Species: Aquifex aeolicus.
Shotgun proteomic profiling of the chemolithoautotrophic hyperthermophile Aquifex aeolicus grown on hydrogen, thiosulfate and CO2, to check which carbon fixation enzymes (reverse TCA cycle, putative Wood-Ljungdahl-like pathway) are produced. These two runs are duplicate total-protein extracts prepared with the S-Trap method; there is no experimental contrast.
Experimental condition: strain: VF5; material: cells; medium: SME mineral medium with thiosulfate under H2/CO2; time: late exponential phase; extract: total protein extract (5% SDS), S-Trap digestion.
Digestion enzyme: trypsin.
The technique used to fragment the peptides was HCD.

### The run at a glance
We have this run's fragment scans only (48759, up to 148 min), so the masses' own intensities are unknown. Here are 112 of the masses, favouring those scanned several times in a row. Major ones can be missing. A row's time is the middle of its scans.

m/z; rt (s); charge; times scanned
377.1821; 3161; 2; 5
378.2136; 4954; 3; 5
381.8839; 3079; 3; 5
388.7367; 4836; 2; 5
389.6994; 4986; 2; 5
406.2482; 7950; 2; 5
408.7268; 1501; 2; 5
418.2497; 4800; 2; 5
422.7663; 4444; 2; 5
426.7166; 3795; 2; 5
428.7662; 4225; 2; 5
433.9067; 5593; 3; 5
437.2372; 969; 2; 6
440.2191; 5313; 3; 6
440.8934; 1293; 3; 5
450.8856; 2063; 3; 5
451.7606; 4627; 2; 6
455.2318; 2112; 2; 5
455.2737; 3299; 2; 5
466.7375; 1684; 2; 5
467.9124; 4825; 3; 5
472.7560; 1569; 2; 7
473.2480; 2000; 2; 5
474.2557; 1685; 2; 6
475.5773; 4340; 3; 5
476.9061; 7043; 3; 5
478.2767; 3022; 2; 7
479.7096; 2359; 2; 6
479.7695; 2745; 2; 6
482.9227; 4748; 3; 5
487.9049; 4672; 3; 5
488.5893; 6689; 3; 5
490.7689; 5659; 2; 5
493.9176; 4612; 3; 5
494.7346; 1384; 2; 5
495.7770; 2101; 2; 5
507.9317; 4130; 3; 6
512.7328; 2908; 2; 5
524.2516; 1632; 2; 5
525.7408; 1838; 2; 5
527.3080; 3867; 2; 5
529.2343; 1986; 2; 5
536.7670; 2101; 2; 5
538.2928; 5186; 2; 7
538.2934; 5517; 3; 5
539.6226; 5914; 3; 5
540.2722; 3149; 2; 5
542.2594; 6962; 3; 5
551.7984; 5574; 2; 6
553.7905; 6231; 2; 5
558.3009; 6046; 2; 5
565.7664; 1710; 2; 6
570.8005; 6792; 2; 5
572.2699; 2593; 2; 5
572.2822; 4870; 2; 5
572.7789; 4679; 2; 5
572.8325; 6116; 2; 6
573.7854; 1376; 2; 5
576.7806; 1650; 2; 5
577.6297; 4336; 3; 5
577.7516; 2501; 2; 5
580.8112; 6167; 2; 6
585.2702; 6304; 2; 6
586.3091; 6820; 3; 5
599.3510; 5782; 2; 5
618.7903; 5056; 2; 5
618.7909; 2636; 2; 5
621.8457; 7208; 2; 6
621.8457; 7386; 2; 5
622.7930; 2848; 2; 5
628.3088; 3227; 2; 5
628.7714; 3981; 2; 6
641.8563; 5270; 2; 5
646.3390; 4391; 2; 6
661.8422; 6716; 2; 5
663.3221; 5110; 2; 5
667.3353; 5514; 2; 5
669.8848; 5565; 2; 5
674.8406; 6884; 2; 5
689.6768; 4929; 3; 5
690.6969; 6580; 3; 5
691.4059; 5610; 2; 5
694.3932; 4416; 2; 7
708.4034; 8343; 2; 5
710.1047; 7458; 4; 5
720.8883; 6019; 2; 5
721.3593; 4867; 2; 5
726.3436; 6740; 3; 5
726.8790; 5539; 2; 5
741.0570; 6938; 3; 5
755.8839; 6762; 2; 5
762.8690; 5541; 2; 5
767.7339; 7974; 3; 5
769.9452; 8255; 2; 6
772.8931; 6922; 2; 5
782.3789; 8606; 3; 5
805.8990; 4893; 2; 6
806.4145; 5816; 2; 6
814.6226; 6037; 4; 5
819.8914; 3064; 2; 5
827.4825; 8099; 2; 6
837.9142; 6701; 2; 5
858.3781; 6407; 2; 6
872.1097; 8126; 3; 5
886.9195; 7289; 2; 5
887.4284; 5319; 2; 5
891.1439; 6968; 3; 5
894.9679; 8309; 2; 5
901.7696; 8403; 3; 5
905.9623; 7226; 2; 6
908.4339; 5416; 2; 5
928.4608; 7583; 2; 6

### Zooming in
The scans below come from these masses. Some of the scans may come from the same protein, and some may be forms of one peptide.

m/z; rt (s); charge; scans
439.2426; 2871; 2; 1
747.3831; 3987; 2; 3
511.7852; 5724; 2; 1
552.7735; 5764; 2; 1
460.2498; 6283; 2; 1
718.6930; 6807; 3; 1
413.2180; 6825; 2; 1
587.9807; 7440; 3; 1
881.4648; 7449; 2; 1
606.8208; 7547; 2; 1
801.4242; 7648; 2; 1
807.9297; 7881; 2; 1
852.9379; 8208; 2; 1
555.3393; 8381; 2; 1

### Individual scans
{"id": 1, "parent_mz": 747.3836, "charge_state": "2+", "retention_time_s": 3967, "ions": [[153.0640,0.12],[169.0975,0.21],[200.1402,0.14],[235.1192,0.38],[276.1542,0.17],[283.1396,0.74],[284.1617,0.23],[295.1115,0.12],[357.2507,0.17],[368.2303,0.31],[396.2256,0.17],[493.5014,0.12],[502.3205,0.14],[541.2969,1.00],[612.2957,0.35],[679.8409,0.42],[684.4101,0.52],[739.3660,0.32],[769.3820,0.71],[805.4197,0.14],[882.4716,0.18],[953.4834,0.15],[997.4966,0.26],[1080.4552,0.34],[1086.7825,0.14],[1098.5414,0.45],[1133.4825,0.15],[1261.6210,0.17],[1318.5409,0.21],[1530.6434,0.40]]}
Suggested sequence: unknown

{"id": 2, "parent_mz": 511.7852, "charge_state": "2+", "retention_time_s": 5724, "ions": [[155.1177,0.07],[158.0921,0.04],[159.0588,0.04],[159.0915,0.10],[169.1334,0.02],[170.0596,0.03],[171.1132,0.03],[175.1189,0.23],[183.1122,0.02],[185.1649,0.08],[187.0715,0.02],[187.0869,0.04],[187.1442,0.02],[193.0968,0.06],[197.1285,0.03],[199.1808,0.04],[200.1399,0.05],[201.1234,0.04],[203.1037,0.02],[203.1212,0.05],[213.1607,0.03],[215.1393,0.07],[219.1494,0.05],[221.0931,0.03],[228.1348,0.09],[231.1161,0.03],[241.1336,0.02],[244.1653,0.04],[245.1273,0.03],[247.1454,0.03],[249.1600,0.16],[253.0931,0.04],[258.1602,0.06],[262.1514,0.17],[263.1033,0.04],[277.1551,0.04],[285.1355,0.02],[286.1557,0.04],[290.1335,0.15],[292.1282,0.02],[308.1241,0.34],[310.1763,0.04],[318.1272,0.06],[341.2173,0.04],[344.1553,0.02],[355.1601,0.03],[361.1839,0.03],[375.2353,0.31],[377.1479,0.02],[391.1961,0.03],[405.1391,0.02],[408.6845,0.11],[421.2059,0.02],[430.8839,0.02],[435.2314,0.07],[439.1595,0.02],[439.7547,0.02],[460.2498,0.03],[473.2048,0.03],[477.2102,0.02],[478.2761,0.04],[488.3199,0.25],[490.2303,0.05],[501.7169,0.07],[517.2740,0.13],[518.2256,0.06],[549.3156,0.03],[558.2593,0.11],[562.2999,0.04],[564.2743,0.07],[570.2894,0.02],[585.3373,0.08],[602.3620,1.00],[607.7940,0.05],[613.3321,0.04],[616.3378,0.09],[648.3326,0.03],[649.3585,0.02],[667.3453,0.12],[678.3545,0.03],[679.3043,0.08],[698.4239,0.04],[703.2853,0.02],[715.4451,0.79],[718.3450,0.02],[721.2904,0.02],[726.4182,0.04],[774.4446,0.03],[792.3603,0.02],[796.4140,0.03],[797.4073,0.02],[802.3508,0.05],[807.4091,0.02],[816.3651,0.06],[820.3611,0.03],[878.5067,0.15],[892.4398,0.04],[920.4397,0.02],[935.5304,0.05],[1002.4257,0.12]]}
Suggested sequence: SGYLNLISR - 99%
Annotated peaks: 602.3620 -> y5, 715.4451 -> y6, 308.1241 -> b3, 375.2353 -> y3, 488.3199 -> y4, 175.1189 -> y1, 262.1514 -> y2, 249.1600 -> int YL-CO, 878.5067 -> y7, 228.1348 -> int LN, 585.3373 -> y5-NH3, 518.2256 -> b5-NH3, 193.0968 -> int GY-CO, 935.5304 -> y8, 200.1399 -> int LN-CO, 201.1234 -> int IS, 341.2173 -> int LNL, 698.4239 -> y6-NH3, 158.0921 -> y1-NH3, 277.1551 -> int YL, 245.1273 -> y2-NH3, 648.3326 -> b6, 391.1961 -> int YLN, 221.0931 -> int GY, 421.2059 -> b4, 439.7547 -> y7++, 183.1122 -> int IS-H2O
Another precursor seems to contribute: FHEGYSVVVGVGER (3+), giving 285.1355 -> b2, 361.1839 -> y3, 460.2498 -> y4, 517.2740 -> y5, 616.3378 -> y6, 721.2904 -> b6, 820.3611 -> b7

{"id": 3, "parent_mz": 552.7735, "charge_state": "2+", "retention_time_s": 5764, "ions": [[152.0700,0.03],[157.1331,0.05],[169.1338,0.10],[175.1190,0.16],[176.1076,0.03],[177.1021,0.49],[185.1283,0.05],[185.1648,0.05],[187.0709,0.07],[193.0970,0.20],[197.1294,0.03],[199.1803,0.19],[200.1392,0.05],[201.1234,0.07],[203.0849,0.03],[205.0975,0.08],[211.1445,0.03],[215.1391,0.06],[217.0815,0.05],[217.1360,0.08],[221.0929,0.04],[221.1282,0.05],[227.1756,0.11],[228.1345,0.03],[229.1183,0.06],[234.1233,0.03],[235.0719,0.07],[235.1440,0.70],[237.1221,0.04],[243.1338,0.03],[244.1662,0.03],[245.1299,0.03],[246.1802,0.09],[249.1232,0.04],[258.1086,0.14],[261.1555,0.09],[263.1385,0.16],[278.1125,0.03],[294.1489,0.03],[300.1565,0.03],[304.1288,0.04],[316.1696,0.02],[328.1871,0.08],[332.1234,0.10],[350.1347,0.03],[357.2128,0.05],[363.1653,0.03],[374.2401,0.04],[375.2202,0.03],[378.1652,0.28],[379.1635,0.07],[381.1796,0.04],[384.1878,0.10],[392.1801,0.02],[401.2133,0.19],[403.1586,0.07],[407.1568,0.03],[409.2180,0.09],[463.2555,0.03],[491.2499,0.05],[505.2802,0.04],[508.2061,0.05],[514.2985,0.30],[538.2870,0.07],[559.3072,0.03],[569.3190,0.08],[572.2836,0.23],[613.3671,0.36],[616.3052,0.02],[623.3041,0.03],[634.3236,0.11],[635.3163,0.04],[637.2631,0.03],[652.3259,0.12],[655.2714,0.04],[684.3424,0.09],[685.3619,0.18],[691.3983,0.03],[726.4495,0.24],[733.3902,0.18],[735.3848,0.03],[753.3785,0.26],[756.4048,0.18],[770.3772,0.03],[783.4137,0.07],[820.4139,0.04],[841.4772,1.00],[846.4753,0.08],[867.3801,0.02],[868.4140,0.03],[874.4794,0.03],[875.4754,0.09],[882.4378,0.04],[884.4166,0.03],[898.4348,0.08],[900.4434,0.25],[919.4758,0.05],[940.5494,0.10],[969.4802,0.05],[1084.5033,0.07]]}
Suggested sequence: GFFTNYEVK - 99%
Annotated peaks: 177.1021 -> a2, 753.3785 -> y6, 900.4434 -> y7, 652.3259 -> y5, 634.3236 -> y5-H2O, 246.1802 -> y2, 205.0975 -> b2, 538.2870 -> y4, 357.2128 -> y3-H2O, 882.4378 -> y7-H2O, 375.2202 -> y3
Another precursor seems to contribute: YVDLVIPER (2+), giving 175.1190 -> y1, 263.1385 -> b2, 378.1652 -> b3, 401.2133 -> y3, 491.2499 -> b4, 514.2985 -> y4, 613.3671 -> y5, 726.4495 -> y6, 841.4772 -> y7, 940.5494 -> y8

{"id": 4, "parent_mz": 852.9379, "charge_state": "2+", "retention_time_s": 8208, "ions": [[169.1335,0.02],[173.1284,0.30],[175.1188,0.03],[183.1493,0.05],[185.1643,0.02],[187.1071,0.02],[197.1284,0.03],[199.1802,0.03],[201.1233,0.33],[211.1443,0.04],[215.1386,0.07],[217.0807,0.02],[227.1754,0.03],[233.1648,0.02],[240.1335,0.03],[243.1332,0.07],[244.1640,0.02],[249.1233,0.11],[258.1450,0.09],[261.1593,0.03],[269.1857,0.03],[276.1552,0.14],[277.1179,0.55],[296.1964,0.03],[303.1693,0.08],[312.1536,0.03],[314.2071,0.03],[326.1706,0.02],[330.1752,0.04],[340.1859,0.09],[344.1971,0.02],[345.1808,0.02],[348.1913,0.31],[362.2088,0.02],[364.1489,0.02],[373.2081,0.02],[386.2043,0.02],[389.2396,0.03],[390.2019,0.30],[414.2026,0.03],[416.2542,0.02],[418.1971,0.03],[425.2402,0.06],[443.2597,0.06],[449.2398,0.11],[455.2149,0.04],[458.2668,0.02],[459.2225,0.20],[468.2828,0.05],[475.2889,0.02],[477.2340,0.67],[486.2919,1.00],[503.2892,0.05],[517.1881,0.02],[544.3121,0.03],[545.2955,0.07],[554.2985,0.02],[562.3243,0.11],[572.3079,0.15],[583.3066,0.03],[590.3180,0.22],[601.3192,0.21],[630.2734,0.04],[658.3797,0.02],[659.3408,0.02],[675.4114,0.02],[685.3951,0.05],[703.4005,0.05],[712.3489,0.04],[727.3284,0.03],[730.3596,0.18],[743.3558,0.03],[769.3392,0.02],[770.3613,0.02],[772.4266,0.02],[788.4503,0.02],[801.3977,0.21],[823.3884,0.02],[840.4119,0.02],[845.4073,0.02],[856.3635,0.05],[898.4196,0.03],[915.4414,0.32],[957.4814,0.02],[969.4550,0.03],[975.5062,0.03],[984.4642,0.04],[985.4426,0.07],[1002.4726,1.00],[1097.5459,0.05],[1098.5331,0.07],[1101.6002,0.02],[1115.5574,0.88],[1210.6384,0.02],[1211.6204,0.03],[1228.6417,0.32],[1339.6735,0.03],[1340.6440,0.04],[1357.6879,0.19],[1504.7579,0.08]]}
Suggested sequence: SLFEILSNAEDPIEK - 99%
Annotated peaks: 1002.4726 -> y9, 486.2919 -> y4, 1115.5574 -> y10, 477.2340 -> b4, 277.1179 -> int FE, 201.1233 -> b2, 1228.6417 -> y11, 915.4414 -> y8, 348.1913 -> b3, 173.1284 -> a2, 390.2019 -> int LFE, 590.3180 -> b5, 801.3977 -> y7, 601.3192 -> y5, 459.2225 -> b4-H2O, 1357.6879 -> y12, 730.3596 -> y6, 572.3079 -> b5-H2O, 276.1552 -> y2, 449.2398 -> a4, 562.3243 -> a5, 249.1233 -> int FE-CO, 258.1450 -> y2-H2O, 340.1859 -> int PIE, 1504.7579 -> y13, 1098.5331 -> y10-NH3, 243.1332 -> int EI, 215.1386 -> int EI-CO, 985.4426 -> y9-NH3, 1097.5459 -> y10-H2O, 703.4005 -> b6, 503.2892 -> int LFEI, 468.2828 -> y4-H2O, 183.1493 -> int PI-CO, 685.3951 -> b6-H2O, 984.4642 -> y9-H2O, 455.2149 -> int EDPI, 712.3489 -> y6-H2O, 211.1443 -> int PI, 1339.6735 -> y12-H2O, 975.5062 -> b9, 296.1964 -> int ILS-H2O, 199.1802 -> int IL-CO, 898.4196 -> y8-NH3, 261.1593 -> int LF, 227.1754 -> int IL, 1211.6204 -> y11-NH3, 314.2071 -> int ILS, 583.3066 -> y5-H2O, 389.2396 -> y3, 233.1648 -> int LF-CO, 772.4266 -> b7-H2O, 326.1706 -> int DPI, 675.4114 -> a6, 386.2043 -> int LSNA, 1210.6384 -> y11-H2O

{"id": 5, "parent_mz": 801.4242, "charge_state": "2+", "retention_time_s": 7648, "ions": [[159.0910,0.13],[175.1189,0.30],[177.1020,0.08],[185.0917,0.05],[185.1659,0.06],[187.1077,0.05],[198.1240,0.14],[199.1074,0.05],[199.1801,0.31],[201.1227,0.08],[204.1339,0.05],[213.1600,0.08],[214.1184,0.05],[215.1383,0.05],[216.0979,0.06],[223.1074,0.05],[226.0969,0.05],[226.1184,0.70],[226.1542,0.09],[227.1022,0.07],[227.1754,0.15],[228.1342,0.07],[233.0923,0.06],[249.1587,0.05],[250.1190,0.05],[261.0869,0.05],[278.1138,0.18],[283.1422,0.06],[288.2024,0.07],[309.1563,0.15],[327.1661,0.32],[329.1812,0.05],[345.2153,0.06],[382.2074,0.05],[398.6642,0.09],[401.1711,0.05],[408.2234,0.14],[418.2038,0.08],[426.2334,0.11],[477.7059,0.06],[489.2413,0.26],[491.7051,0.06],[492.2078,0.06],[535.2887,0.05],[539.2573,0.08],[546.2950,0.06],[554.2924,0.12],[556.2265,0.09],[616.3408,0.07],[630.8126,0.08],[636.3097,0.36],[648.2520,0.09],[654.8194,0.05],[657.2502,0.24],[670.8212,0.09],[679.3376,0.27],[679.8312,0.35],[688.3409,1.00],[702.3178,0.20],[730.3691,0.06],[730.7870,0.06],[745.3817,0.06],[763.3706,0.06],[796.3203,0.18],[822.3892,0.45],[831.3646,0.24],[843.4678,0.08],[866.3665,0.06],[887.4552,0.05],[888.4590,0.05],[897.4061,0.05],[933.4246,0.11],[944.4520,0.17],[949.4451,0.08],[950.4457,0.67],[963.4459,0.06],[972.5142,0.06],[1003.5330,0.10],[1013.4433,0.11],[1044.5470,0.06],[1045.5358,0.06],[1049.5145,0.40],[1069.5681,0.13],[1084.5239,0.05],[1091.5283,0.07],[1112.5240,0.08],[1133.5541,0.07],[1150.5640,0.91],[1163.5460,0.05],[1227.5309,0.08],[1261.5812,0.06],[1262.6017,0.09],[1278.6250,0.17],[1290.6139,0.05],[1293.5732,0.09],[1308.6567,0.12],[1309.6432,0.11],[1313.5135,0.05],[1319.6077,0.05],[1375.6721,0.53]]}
Suggested sequence: ILPQTVQWFAQDR - 99%
Annotated peaks: 688.3409 -> y11++, 1150.5640 -> y9, 226.1184 -> int PQ, 950.4457 -> y7, 1375.6721 -> y11, 822.3892 -> y6, 1049.5145 -> y8, 636.3097 -> y5, 679.8312 -> y11-NH3++, 327.1661 -> int PQT, 199.1801 -> a2, 175.1189 -> y1, 679.3376 -> y11-H2O++, 489.2413 -> y4, 1278.6250 -> y10, 309.1563 -> int PQT-H2O, 227.1754 -> b2, 198.1240 -> int PQ-CO, 159.0910 -> Imm-W, 554.2924 -> int PQTVQ, 426.2334 -> int PQTV, 933.4246 -> y7-NH3, 630.8126 -> y10-H2O++, 418.2038 -> y3, 201.1227 -> int TV, 228.1342 -> int VQ, 329.1812 -> int QTV

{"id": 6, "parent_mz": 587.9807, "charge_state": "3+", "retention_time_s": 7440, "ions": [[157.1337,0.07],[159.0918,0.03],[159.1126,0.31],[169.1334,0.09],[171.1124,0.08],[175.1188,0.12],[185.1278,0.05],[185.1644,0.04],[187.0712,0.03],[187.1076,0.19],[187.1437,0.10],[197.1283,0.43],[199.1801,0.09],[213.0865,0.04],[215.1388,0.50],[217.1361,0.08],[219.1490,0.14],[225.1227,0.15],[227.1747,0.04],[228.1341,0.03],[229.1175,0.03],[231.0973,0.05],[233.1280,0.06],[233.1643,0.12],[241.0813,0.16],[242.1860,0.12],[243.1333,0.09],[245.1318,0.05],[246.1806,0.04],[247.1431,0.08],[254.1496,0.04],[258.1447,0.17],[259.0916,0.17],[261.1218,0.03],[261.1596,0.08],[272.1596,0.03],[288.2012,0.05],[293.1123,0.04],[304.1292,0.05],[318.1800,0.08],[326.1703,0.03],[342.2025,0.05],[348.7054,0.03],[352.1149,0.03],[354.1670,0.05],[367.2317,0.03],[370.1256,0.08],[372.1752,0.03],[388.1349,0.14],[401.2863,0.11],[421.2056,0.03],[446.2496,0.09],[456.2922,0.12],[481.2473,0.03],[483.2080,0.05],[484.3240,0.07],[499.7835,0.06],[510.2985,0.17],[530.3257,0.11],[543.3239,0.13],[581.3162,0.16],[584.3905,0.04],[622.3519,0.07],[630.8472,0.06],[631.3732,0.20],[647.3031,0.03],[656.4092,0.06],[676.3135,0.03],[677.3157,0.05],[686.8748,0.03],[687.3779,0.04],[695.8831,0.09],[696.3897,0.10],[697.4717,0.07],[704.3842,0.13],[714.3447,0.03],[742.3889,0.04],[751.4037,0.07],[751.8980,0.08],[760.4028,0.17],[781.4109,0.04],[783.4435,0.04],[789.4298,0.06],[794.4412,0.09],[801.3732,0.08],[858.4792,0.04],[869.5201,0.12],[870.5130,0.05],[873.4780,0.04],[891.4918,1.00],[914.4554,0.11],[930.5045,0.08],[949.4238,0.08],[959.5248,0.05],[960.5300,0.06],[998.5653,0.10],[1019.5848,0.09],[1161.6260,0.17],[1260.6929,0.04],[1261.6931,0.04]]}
Suggested sequence: EIEEELKPYTEILR - 99%
Annotated peaks: 891.4918 -> y7, 215.1388 -> a2, 631.3732 -> y5, 510.2985 -> y8++, 760.4028 -> y12++, 225.1227 -> b2-H2O, 388.1349 -> int EEE, 175.1188 -> y1, 530.3257 -> y4, 401.2863 -> y3, 696.3897 -> y11++ isotope, 794.4412 -> y6, 243.1333 -> b2, 1019.5848 -> y8, 695.8831 -> y11++, 446.2496 -> y7++, 370.1256 -> int EEE-H2O, 751.8980 -> y12-NH3++, 751.4037 -> y12-H2O++, 622.3519 -> y10-H2O++, 483.2080 -> b4-H2O, 288.2012 -> y2, 354.1670 -> b3-H2O, 687.3779 -> y11-H2O++ isotope, 873.4780 -> y7-H2O, 372.1752 -> b3, 686.8748 -> y11-H2O++
Another precursor seems to contribute: SVAVFVYEGDLKPLAR (3+), giving 187.1076 -> b2, 258.1447 -> b3, 456.2922 -> y4, 584.3905 -> y5, 697.4717 -> y6, 869.5201 -> y8, 998.5653 -> y9, 1161.6260 -> y10, 1260.6929 -> y11

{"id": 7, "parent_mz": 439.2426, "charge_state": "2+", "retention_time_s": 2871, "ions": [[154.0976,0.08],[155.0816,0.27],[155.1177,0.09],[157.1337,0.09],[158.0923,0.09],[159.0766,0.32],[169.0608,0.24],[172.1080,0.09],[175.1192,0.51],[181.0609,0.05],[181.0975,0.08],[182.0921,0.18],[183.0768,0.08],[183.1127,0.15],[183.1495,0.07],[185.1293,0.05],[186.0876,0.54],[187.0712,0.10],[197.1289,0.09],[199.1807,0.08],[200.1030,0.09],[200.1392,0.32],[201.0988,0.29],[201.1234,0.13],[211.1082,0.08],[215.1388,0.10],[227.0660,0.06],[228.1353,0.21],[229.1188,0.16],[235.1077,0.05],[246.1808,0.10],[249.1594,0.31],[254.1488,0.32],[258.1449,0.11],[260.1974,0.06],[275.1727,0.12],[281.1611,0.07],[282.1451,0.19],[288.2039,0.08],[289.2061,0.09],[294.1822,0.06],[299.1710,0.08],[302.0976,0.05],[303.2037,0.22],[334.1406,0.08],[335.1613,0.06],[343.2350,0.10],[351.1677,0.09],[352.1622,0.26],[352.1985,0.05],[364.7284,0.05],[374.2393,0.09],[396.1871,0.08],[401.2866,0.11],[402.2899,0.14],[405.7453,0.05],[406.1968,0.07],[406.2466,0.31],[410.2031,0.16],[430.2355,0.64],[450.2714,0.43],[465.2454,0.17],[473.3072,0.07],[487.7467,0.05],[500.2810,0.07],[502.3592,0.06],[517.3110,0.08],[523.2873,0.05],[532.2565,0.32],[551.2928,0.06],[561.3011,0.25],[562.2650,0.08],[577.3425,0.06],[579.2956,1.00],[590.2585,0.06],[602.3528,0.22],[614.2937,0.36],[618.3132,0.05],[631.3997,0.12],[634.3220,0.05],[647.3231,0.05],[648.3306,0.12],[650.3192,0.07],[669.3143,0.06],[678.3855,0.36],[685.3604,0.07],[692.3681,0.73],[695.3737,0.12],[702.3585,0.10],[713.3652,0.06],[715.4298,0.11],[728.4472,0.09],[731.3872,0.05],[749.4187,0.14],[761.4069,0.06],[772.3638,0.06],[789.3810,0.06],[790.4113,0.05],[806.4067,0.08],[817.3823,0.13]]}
Suggested sequence: QAVEFGVK - 99%
Annotated peaks: 430.2355 -> precursor-H2O++, 450.2714 -> y4, 678.3855 -> y6, 614.2937 -> b6-H2O, 561.3011 -> y5-H2O, 303.2037 -> y3, 282.1451 -> b3-NH3, 182.0921 -> b2-H2O, 410.2031 -> b4-H2O, 749.4187 -> y7, 246.1808 -> y2, 200.1030 -> b2, 172.1080 -> a2, 334.1406 -> int EFG, 183.0768 -> b2-NH3, 299.1710 -> b3, 281.1611 -> b3-H2O, 713.3652 -> b7-H2O
Another precursor seems to contribute: YLEVVQK (2+), giving 275.1727 -> y2, 374.2393 -> y3, 406.1968 -> b3, 473.3072 -> y4, 602.3528 -> y5, 715.4298 -> y6

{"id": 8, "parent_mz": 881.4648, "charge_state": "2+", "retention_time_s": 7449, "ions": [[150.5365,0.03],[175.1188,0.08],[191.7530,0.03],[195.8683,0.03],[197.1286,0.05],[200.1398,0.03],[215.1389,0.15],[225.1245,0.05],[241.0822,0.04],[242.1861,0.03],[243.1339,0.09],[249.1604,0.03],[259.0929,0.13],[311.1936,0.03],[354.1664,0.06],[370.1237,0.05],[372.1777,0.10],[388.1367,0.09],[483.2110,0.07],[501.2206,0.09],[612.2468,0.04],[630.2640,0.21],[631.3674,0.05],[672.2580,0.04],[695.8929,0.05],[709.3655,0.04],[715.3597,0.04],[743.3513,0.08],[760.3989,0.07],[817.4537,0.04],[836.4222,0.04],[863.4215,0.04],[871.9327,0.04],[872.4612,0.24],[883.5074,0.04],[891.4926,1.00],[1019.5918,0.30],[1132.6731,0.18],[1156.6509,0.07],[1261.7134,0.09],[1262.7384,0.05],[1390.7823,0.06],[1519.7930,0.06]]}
Same neutral mass as scan 6, in a different charge state and at about the same time. Recurring here: scan 6's b2, b3, y1, y5, y7, y8, y11++ and y12++.
Suggested sequence: EIEEELKPYTEILR - 99%
Annotated peaks: 891.4926 -> y7, 1019.5918 -> y8, 872.4612 -> precursor-H2O++, 630.2640 -> b5, 1132.6731 -> y9, 215.1389 -> a2, 259.0929 -> int EE, 372.1777 -> b3, 388.1367 -> int EEE, 1261.7134 -> y10, 501.2206 -> b4, 243.1339 -> b2, 743.3513 -> b6, 175.1188 -> y1, 483.2110 -> b4-H2O, 760.3989 -> y12++, 1390.7823 -> y11, 1519.7930 -> y12, 354.1664 -> b3-H2O, 631.3674 -> y5, 695.8929 -> y11++, 370.1237 -> int EEE-H2O, 225.1245 -> b2-H2O, 241.0822 -> int EE-H2O, 612.2468 -> b5-H2O, 242.1861 -> int LK

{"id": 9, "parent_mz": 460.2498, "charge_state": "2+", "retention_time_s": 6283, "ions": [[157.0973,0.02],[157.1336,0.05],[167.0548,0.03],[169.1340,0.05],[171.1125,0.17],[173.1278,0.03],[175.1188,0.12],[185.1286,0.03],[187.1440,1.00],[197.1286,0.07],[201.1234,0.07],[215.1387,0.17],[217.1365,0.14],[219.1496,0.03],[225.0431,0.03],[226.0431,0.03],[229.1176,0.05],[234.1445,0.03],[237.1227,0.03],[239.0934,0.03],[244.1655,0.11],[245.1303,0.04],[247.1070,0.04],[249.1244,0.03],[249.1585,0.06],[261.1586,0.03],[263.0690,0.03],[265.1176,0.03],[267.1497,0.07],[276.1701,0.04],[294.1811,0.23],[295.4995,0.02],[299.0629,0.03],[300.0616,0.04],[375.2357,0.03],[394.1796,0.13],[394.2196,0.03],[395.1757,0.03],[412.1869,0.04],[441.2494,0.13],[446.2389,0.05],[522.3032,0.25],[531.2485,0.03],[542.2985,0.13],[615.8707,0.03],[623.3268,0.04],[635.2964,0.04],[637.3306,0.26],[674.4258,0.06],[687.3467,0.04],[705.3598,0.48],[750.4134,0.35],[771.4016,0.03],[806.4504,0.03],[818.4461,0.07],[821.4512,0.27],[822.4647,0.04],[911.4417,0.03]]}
Suggested sequence: TLYTFFK - 99%
Annotated peaks: 187.1440 -> a2, 705.3598 -> y5, 294.1811 -> y2, 215.1387 -> b2, 441.2494 -> y3, 542.2985 -> y4, 197.1286 -> b2-H2O, 818.4461 -> y6, 276.1701 -> y2-H2O, 687.3467 -> y5-H2O, 412.1869 -> int YTF, 247.1070 -> int YT-H2O, 265.1176 -> int YT, 249.1244 -> int TF, 237.1227 -> int YT-CO
Another precursor seems to contribute: VALDFSLR (2+), giving 171.1125 -> b2, 175.1188 -> y1, 375.2357 -> y3, 522.3032 -> y4, 637.3306 -> y5, 750.4134 -> y6, 821.4512 -> y7

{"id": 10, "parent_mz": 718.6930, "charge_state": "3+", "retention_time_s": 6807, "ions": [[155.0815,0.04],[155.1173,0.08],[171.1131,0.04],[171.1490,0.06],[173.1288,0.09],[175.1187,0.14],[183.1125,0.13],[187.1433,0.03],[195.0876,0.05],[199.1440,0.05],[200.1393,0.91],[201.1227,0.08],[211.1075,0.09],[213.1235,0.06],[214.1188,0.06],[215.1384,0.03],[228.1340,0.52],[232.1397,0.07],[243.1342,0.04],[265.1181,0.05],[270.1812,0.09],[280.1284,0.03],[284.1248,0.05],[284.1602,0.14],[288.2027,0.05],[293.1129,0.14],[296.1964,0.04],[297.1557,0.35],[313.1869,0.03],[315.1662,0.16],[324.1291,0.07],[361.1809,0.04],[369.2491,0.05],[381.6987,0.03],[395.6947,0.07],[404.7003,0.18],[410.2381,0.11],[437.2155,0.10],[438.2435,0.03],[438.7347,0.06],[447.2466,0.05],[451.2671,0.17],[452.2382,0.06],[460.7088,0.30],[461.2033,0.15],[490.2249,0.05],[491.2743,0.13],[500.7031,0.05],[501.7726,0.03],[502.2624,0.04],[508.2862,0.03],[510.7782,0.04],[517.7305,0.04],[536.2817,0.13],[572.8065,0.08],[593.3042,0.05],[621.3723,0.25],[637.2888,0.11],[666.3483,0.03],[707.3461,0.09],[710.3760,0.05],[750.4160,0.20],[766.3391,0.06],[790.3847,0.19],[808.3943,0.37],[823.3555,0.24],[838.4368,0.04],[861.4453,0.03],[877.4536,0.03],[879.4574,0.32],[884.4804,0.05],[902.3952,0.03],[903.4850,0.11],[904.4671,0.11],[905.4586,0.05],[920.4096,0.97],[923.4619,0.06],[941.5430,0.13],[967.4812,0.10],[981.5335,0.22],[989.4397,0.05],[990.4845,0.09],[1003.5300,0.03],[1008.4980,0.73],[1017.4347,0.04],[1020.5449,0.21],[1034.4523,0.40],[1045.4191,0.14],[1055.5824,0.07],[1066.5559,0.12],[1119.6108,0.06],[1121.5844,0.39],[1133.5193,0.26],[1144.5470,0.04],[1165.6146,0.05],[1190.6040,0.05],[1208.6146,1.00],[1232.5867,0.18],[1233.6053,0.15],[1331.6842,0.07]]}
Suggested sequence: not identified
Part of the spectrum fits: GHELVGNTIVVNPGEFEEGR (3+), giving 175.1187 -> y1, 195.0876 -> b2, 232.1397 -> y2, 324.1291 -> b3, 361.1809 -> y3, 437.2155 -> b4, 490.2249 -> y4, 536.2817 -> b5, 593.3042 -> b6, 707.3461 -> b7, 766.3391 -> y6, 808.3943 -> b8, 823.3555 -> y7, 920.4096 -> y8, 1020.5449 -> b10, 1034.4523 -> y9, 1119.6108 -> b11, 1133.5193 -> y10, 1232.5867 -> y11

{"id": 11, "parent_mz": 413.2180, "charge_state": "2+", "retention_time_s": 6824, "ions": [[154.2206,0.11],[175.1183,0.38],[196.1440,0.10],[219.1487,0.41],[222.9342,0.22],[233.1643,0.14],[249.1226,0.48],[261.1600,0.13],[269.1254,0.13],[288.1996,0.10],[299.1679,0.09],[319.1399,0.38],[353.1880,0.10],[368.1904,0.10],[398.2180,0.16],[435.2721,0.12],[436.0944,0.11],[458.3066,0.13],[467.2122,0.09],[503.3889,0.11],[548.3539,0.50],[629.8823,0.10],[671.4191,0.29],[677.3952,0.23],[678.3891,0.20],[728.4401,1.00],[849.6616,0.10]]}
Suggested sequence: unassigned

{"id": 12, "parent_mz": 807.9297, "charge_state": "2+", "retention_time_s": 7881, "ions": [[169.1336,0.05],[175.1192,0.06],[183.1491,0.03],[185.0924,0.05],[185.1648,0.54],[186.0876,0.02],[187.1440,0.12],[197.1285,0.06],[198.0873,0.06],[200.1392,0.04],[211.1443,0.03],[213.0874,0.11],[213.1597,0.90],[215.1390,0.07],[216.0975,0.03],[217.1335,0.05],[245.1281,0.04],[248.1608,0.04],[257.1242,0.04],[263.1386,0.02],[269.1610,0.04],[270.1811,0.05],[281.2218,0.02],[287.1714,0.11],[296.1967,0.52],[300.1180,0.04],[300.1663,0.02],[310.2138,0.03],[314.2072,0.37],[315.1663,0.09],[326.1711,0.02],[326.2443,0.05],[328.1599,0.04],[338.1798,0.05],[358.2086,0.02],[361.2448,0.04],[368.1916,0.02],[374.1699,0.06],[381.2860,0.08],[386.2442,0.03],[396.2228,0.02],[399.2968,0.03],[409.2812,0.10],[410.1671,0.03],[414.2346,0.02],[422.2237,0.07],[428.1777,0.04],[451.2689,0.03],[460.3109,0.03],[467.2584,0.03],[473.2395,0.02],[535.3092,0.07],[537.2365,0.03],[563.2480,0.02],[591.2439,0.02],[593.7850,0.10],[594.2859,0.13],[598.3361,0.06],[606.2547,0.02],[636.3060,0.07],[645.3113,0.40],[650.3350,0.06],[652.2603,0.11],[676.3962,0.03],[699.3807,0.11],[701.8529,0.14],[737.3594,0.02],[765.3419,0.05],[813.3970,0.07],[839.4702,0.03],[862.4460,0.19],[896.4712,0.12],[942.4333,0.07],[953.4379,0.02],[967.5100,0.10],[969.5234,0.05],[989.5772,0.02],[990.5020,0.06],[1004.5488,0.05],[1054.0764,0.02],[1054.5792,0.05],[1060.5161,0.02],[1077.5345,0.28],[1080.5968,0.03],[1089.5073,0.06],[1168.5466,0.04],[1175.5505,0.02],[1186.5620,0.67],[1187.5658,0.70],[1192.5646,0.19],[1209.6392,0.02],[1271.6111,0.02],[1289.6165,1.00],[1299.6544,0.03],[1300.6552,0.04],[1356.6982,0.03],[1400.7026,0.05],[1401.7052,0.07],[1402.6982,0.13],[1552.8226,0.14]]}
Suggested sequence: VLLPDSQYTFLYR - 99%
Annotated peaks: 1289.6165 -> y10, 213.1597 -> b2, 185.1648 -> a2, 645.3113 -> y10++, 1077.5345 -> y8, 1192.5646 -> y9, 862.4460 -> y6, 701.8529 -> y11++, 1402.6982 -> y11, 699.3807 -> y5, 213.0874 -> int PD, 636.3060 -> y10-H2O++, 175.1192 -> y1, 598.3361 -> y4, 990.5020 -> y7, 326.2443 -> b3, 185.0924 -> int PD-CO, 338.1798 -> y2, 428.1777 -> int PDSQ, 300.1180 -> int PDS, 451.2689 -> y3, 183.1491 -> int LP-CO, 211.1443 -> int LP, 1060.5161 -> y8-NH3, 591.2439 -> int PDSQY, 1271.6111 -> y10-H2O, 326.1711 -> int LPD
Another precursor seems to contribute: GTGVVAGGAAKPVFELAGYTDVLTK (3+), giving 216.0975 -> b3, 248.1608 -> y2, 315.1663 -> b4, 361.2448 -> y3, 414.2346 -> b5, 460.3109 -> y4, 896.4712 -> y8, 967.5100 -> y9, 1080.5968 -> y10, 1209.6392 -> y11, 1356.6982 -> y12, 1552.8226 -> y14

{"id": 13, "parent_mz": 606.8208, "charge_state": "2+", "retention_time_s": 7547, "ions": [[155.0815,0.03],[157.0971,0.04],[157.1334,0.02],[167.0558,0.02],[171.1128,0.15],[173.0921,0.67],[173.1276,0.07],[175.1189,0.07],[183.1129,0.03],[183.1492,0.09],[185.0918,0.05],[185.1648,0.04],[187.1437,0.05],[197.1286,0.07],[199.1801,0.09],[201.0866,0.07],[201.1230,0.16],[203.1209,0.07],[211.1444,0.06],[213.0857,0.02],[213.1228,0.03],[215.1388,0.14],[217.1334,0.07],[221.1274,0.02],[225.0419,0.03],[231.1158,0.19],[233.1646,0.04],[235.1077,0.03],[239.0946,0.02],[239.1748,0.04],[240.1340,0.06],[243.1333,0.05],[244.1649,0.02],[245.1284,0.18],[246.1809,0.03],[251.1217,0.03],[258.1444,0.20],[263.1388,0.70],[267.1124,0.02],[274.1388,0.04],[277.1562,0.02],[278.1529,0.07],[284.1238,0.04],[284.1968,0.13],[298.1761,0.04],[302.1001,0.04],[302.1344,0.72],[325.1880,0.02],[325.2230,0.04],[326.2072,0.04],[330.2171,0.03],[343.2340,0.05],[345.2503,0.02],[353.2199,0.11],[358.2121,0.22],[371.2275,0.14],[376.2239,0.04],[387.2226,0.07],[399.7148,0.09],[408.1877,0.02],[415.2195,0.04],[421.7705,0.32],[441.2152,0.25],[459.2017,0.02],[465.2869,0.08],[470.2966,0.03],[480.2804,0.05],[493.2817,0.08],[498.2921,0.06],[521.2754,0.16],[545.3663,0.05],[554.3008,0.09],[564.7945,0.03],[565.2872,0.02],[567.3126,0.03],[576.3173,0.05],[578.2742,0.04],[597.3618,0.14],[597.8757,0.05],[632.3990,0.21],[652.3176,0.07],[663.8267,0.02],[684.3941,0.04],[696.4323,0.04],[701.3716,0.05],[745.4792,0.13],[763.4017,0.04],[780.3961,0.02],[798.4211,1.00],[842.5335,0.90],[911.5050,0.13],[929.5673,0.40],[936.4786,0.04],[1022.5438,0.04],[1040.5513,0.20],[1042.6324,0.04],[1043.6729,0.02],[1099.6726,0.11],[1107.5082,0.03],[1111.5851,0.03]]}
Suggested sequence: TAEIPFIYMK - 99%
Annotated peaks: 798.4211 -> y6, 302.1344 -> b3, 173.0921 -> b2, 441.2152 -> y3, 358.2121 -> int IPF, 1040.5513 -> y8, 521.2754 -> int PFIY, 911.5050 -> y7, 399.7148 -> y6++, 554.3008 -> y4, 387.2226 -> a4, 652.3176 -> int PFIYM, 278.1529 -> y2, 701.3716 -> y5, 284.1238 -> b3-H2O, 1022.5438 -> y8-H2O, 415.2195 -> b4, 274.1388 -> a3, 155.0815 -> b2-H2O, 1111.5851 -> y9

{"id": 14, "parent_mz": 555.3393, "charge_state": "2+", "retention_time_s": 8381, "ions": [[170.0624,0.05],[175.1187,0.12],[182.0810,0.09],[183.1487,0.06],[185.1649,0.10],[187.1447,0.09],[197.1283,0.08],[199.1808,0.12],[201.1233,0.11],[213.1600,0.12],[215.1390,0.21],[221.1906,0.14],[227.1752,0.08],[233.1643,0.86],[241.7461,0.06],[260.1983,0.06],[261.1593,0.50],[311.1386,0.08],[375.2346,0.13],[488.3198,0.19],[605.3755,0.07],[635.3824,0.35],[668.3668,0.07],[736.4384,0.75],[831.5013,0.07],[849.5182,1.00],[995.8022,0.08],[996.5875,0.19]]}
Suggested sequence: LFLTFLSLR - 99%
Annotated peaks: 849.5182 -> y7, 233.1643 -> a2, 736.4384 -> y6, 261.1593 -> b2, 635.3824 -> y5, 215.1390 -> int LT, 488.3198 -> y4, 996.5875 -> y8, 375.2346 -> y3, 175.1187 -> y1, 201.1233 -> int LS, 187.1447 -> int LT-CO, 197.1283 -> int LT-H2O, 831.5013 -> y7-H2O

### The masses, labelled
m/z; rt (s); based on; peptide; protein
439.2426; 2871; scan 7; QAVEFGVK; purN
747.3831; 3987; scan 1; not assigned; -
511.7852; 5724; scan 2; SGYLNLISR; Uncharacterized protein (O67510)
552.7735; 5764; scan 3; GFFTNYEVK; Uncharacterized protein (O67510)
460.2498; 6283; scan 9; TLYTFFK; Uncharacterized protein (O67510)
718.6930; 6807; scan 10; not assigned; -
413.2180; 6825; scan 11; not assigned; -
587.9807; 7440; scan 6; EIEEELKPYTEILR; Uncharacterized protein (O67510)
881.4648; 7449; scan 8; EIEEELKPYTEILR; Uncharacterized protein (O67510)
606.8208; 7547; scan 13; TAEIPFIYMK; Uncharacterized protein (O67510)
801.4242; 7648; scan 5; ILPQTVQWFAQDR; purN
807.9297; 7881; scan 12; VLLPDSQYTFLYR; Uncharacterized protein (O67510)
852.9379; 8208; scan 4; SLFEILSNAEDPIEK; Uncharacterized protein (O67510)
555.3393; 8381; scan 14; LFLTFLSLR; Uncharacterized protein (O67510)

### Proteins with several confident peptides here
- Scans 2, 3, 4, 6, 8, 9, 12, 13 and 14: 8 peptides of Uncharacterized protein (aq_1562, O67510). These scans cover residues 24-32, 47-55, 136-150, 217-223, 285-293, 331-343, 382-391 and 432-445 of its 460 residues.
- Scans 5 and 7: 2 peptides of Phosphoribosylglycinamide formyltransferase (purN, O67023). These scans cover residues 124-131 and 177-189 of its 216 residues.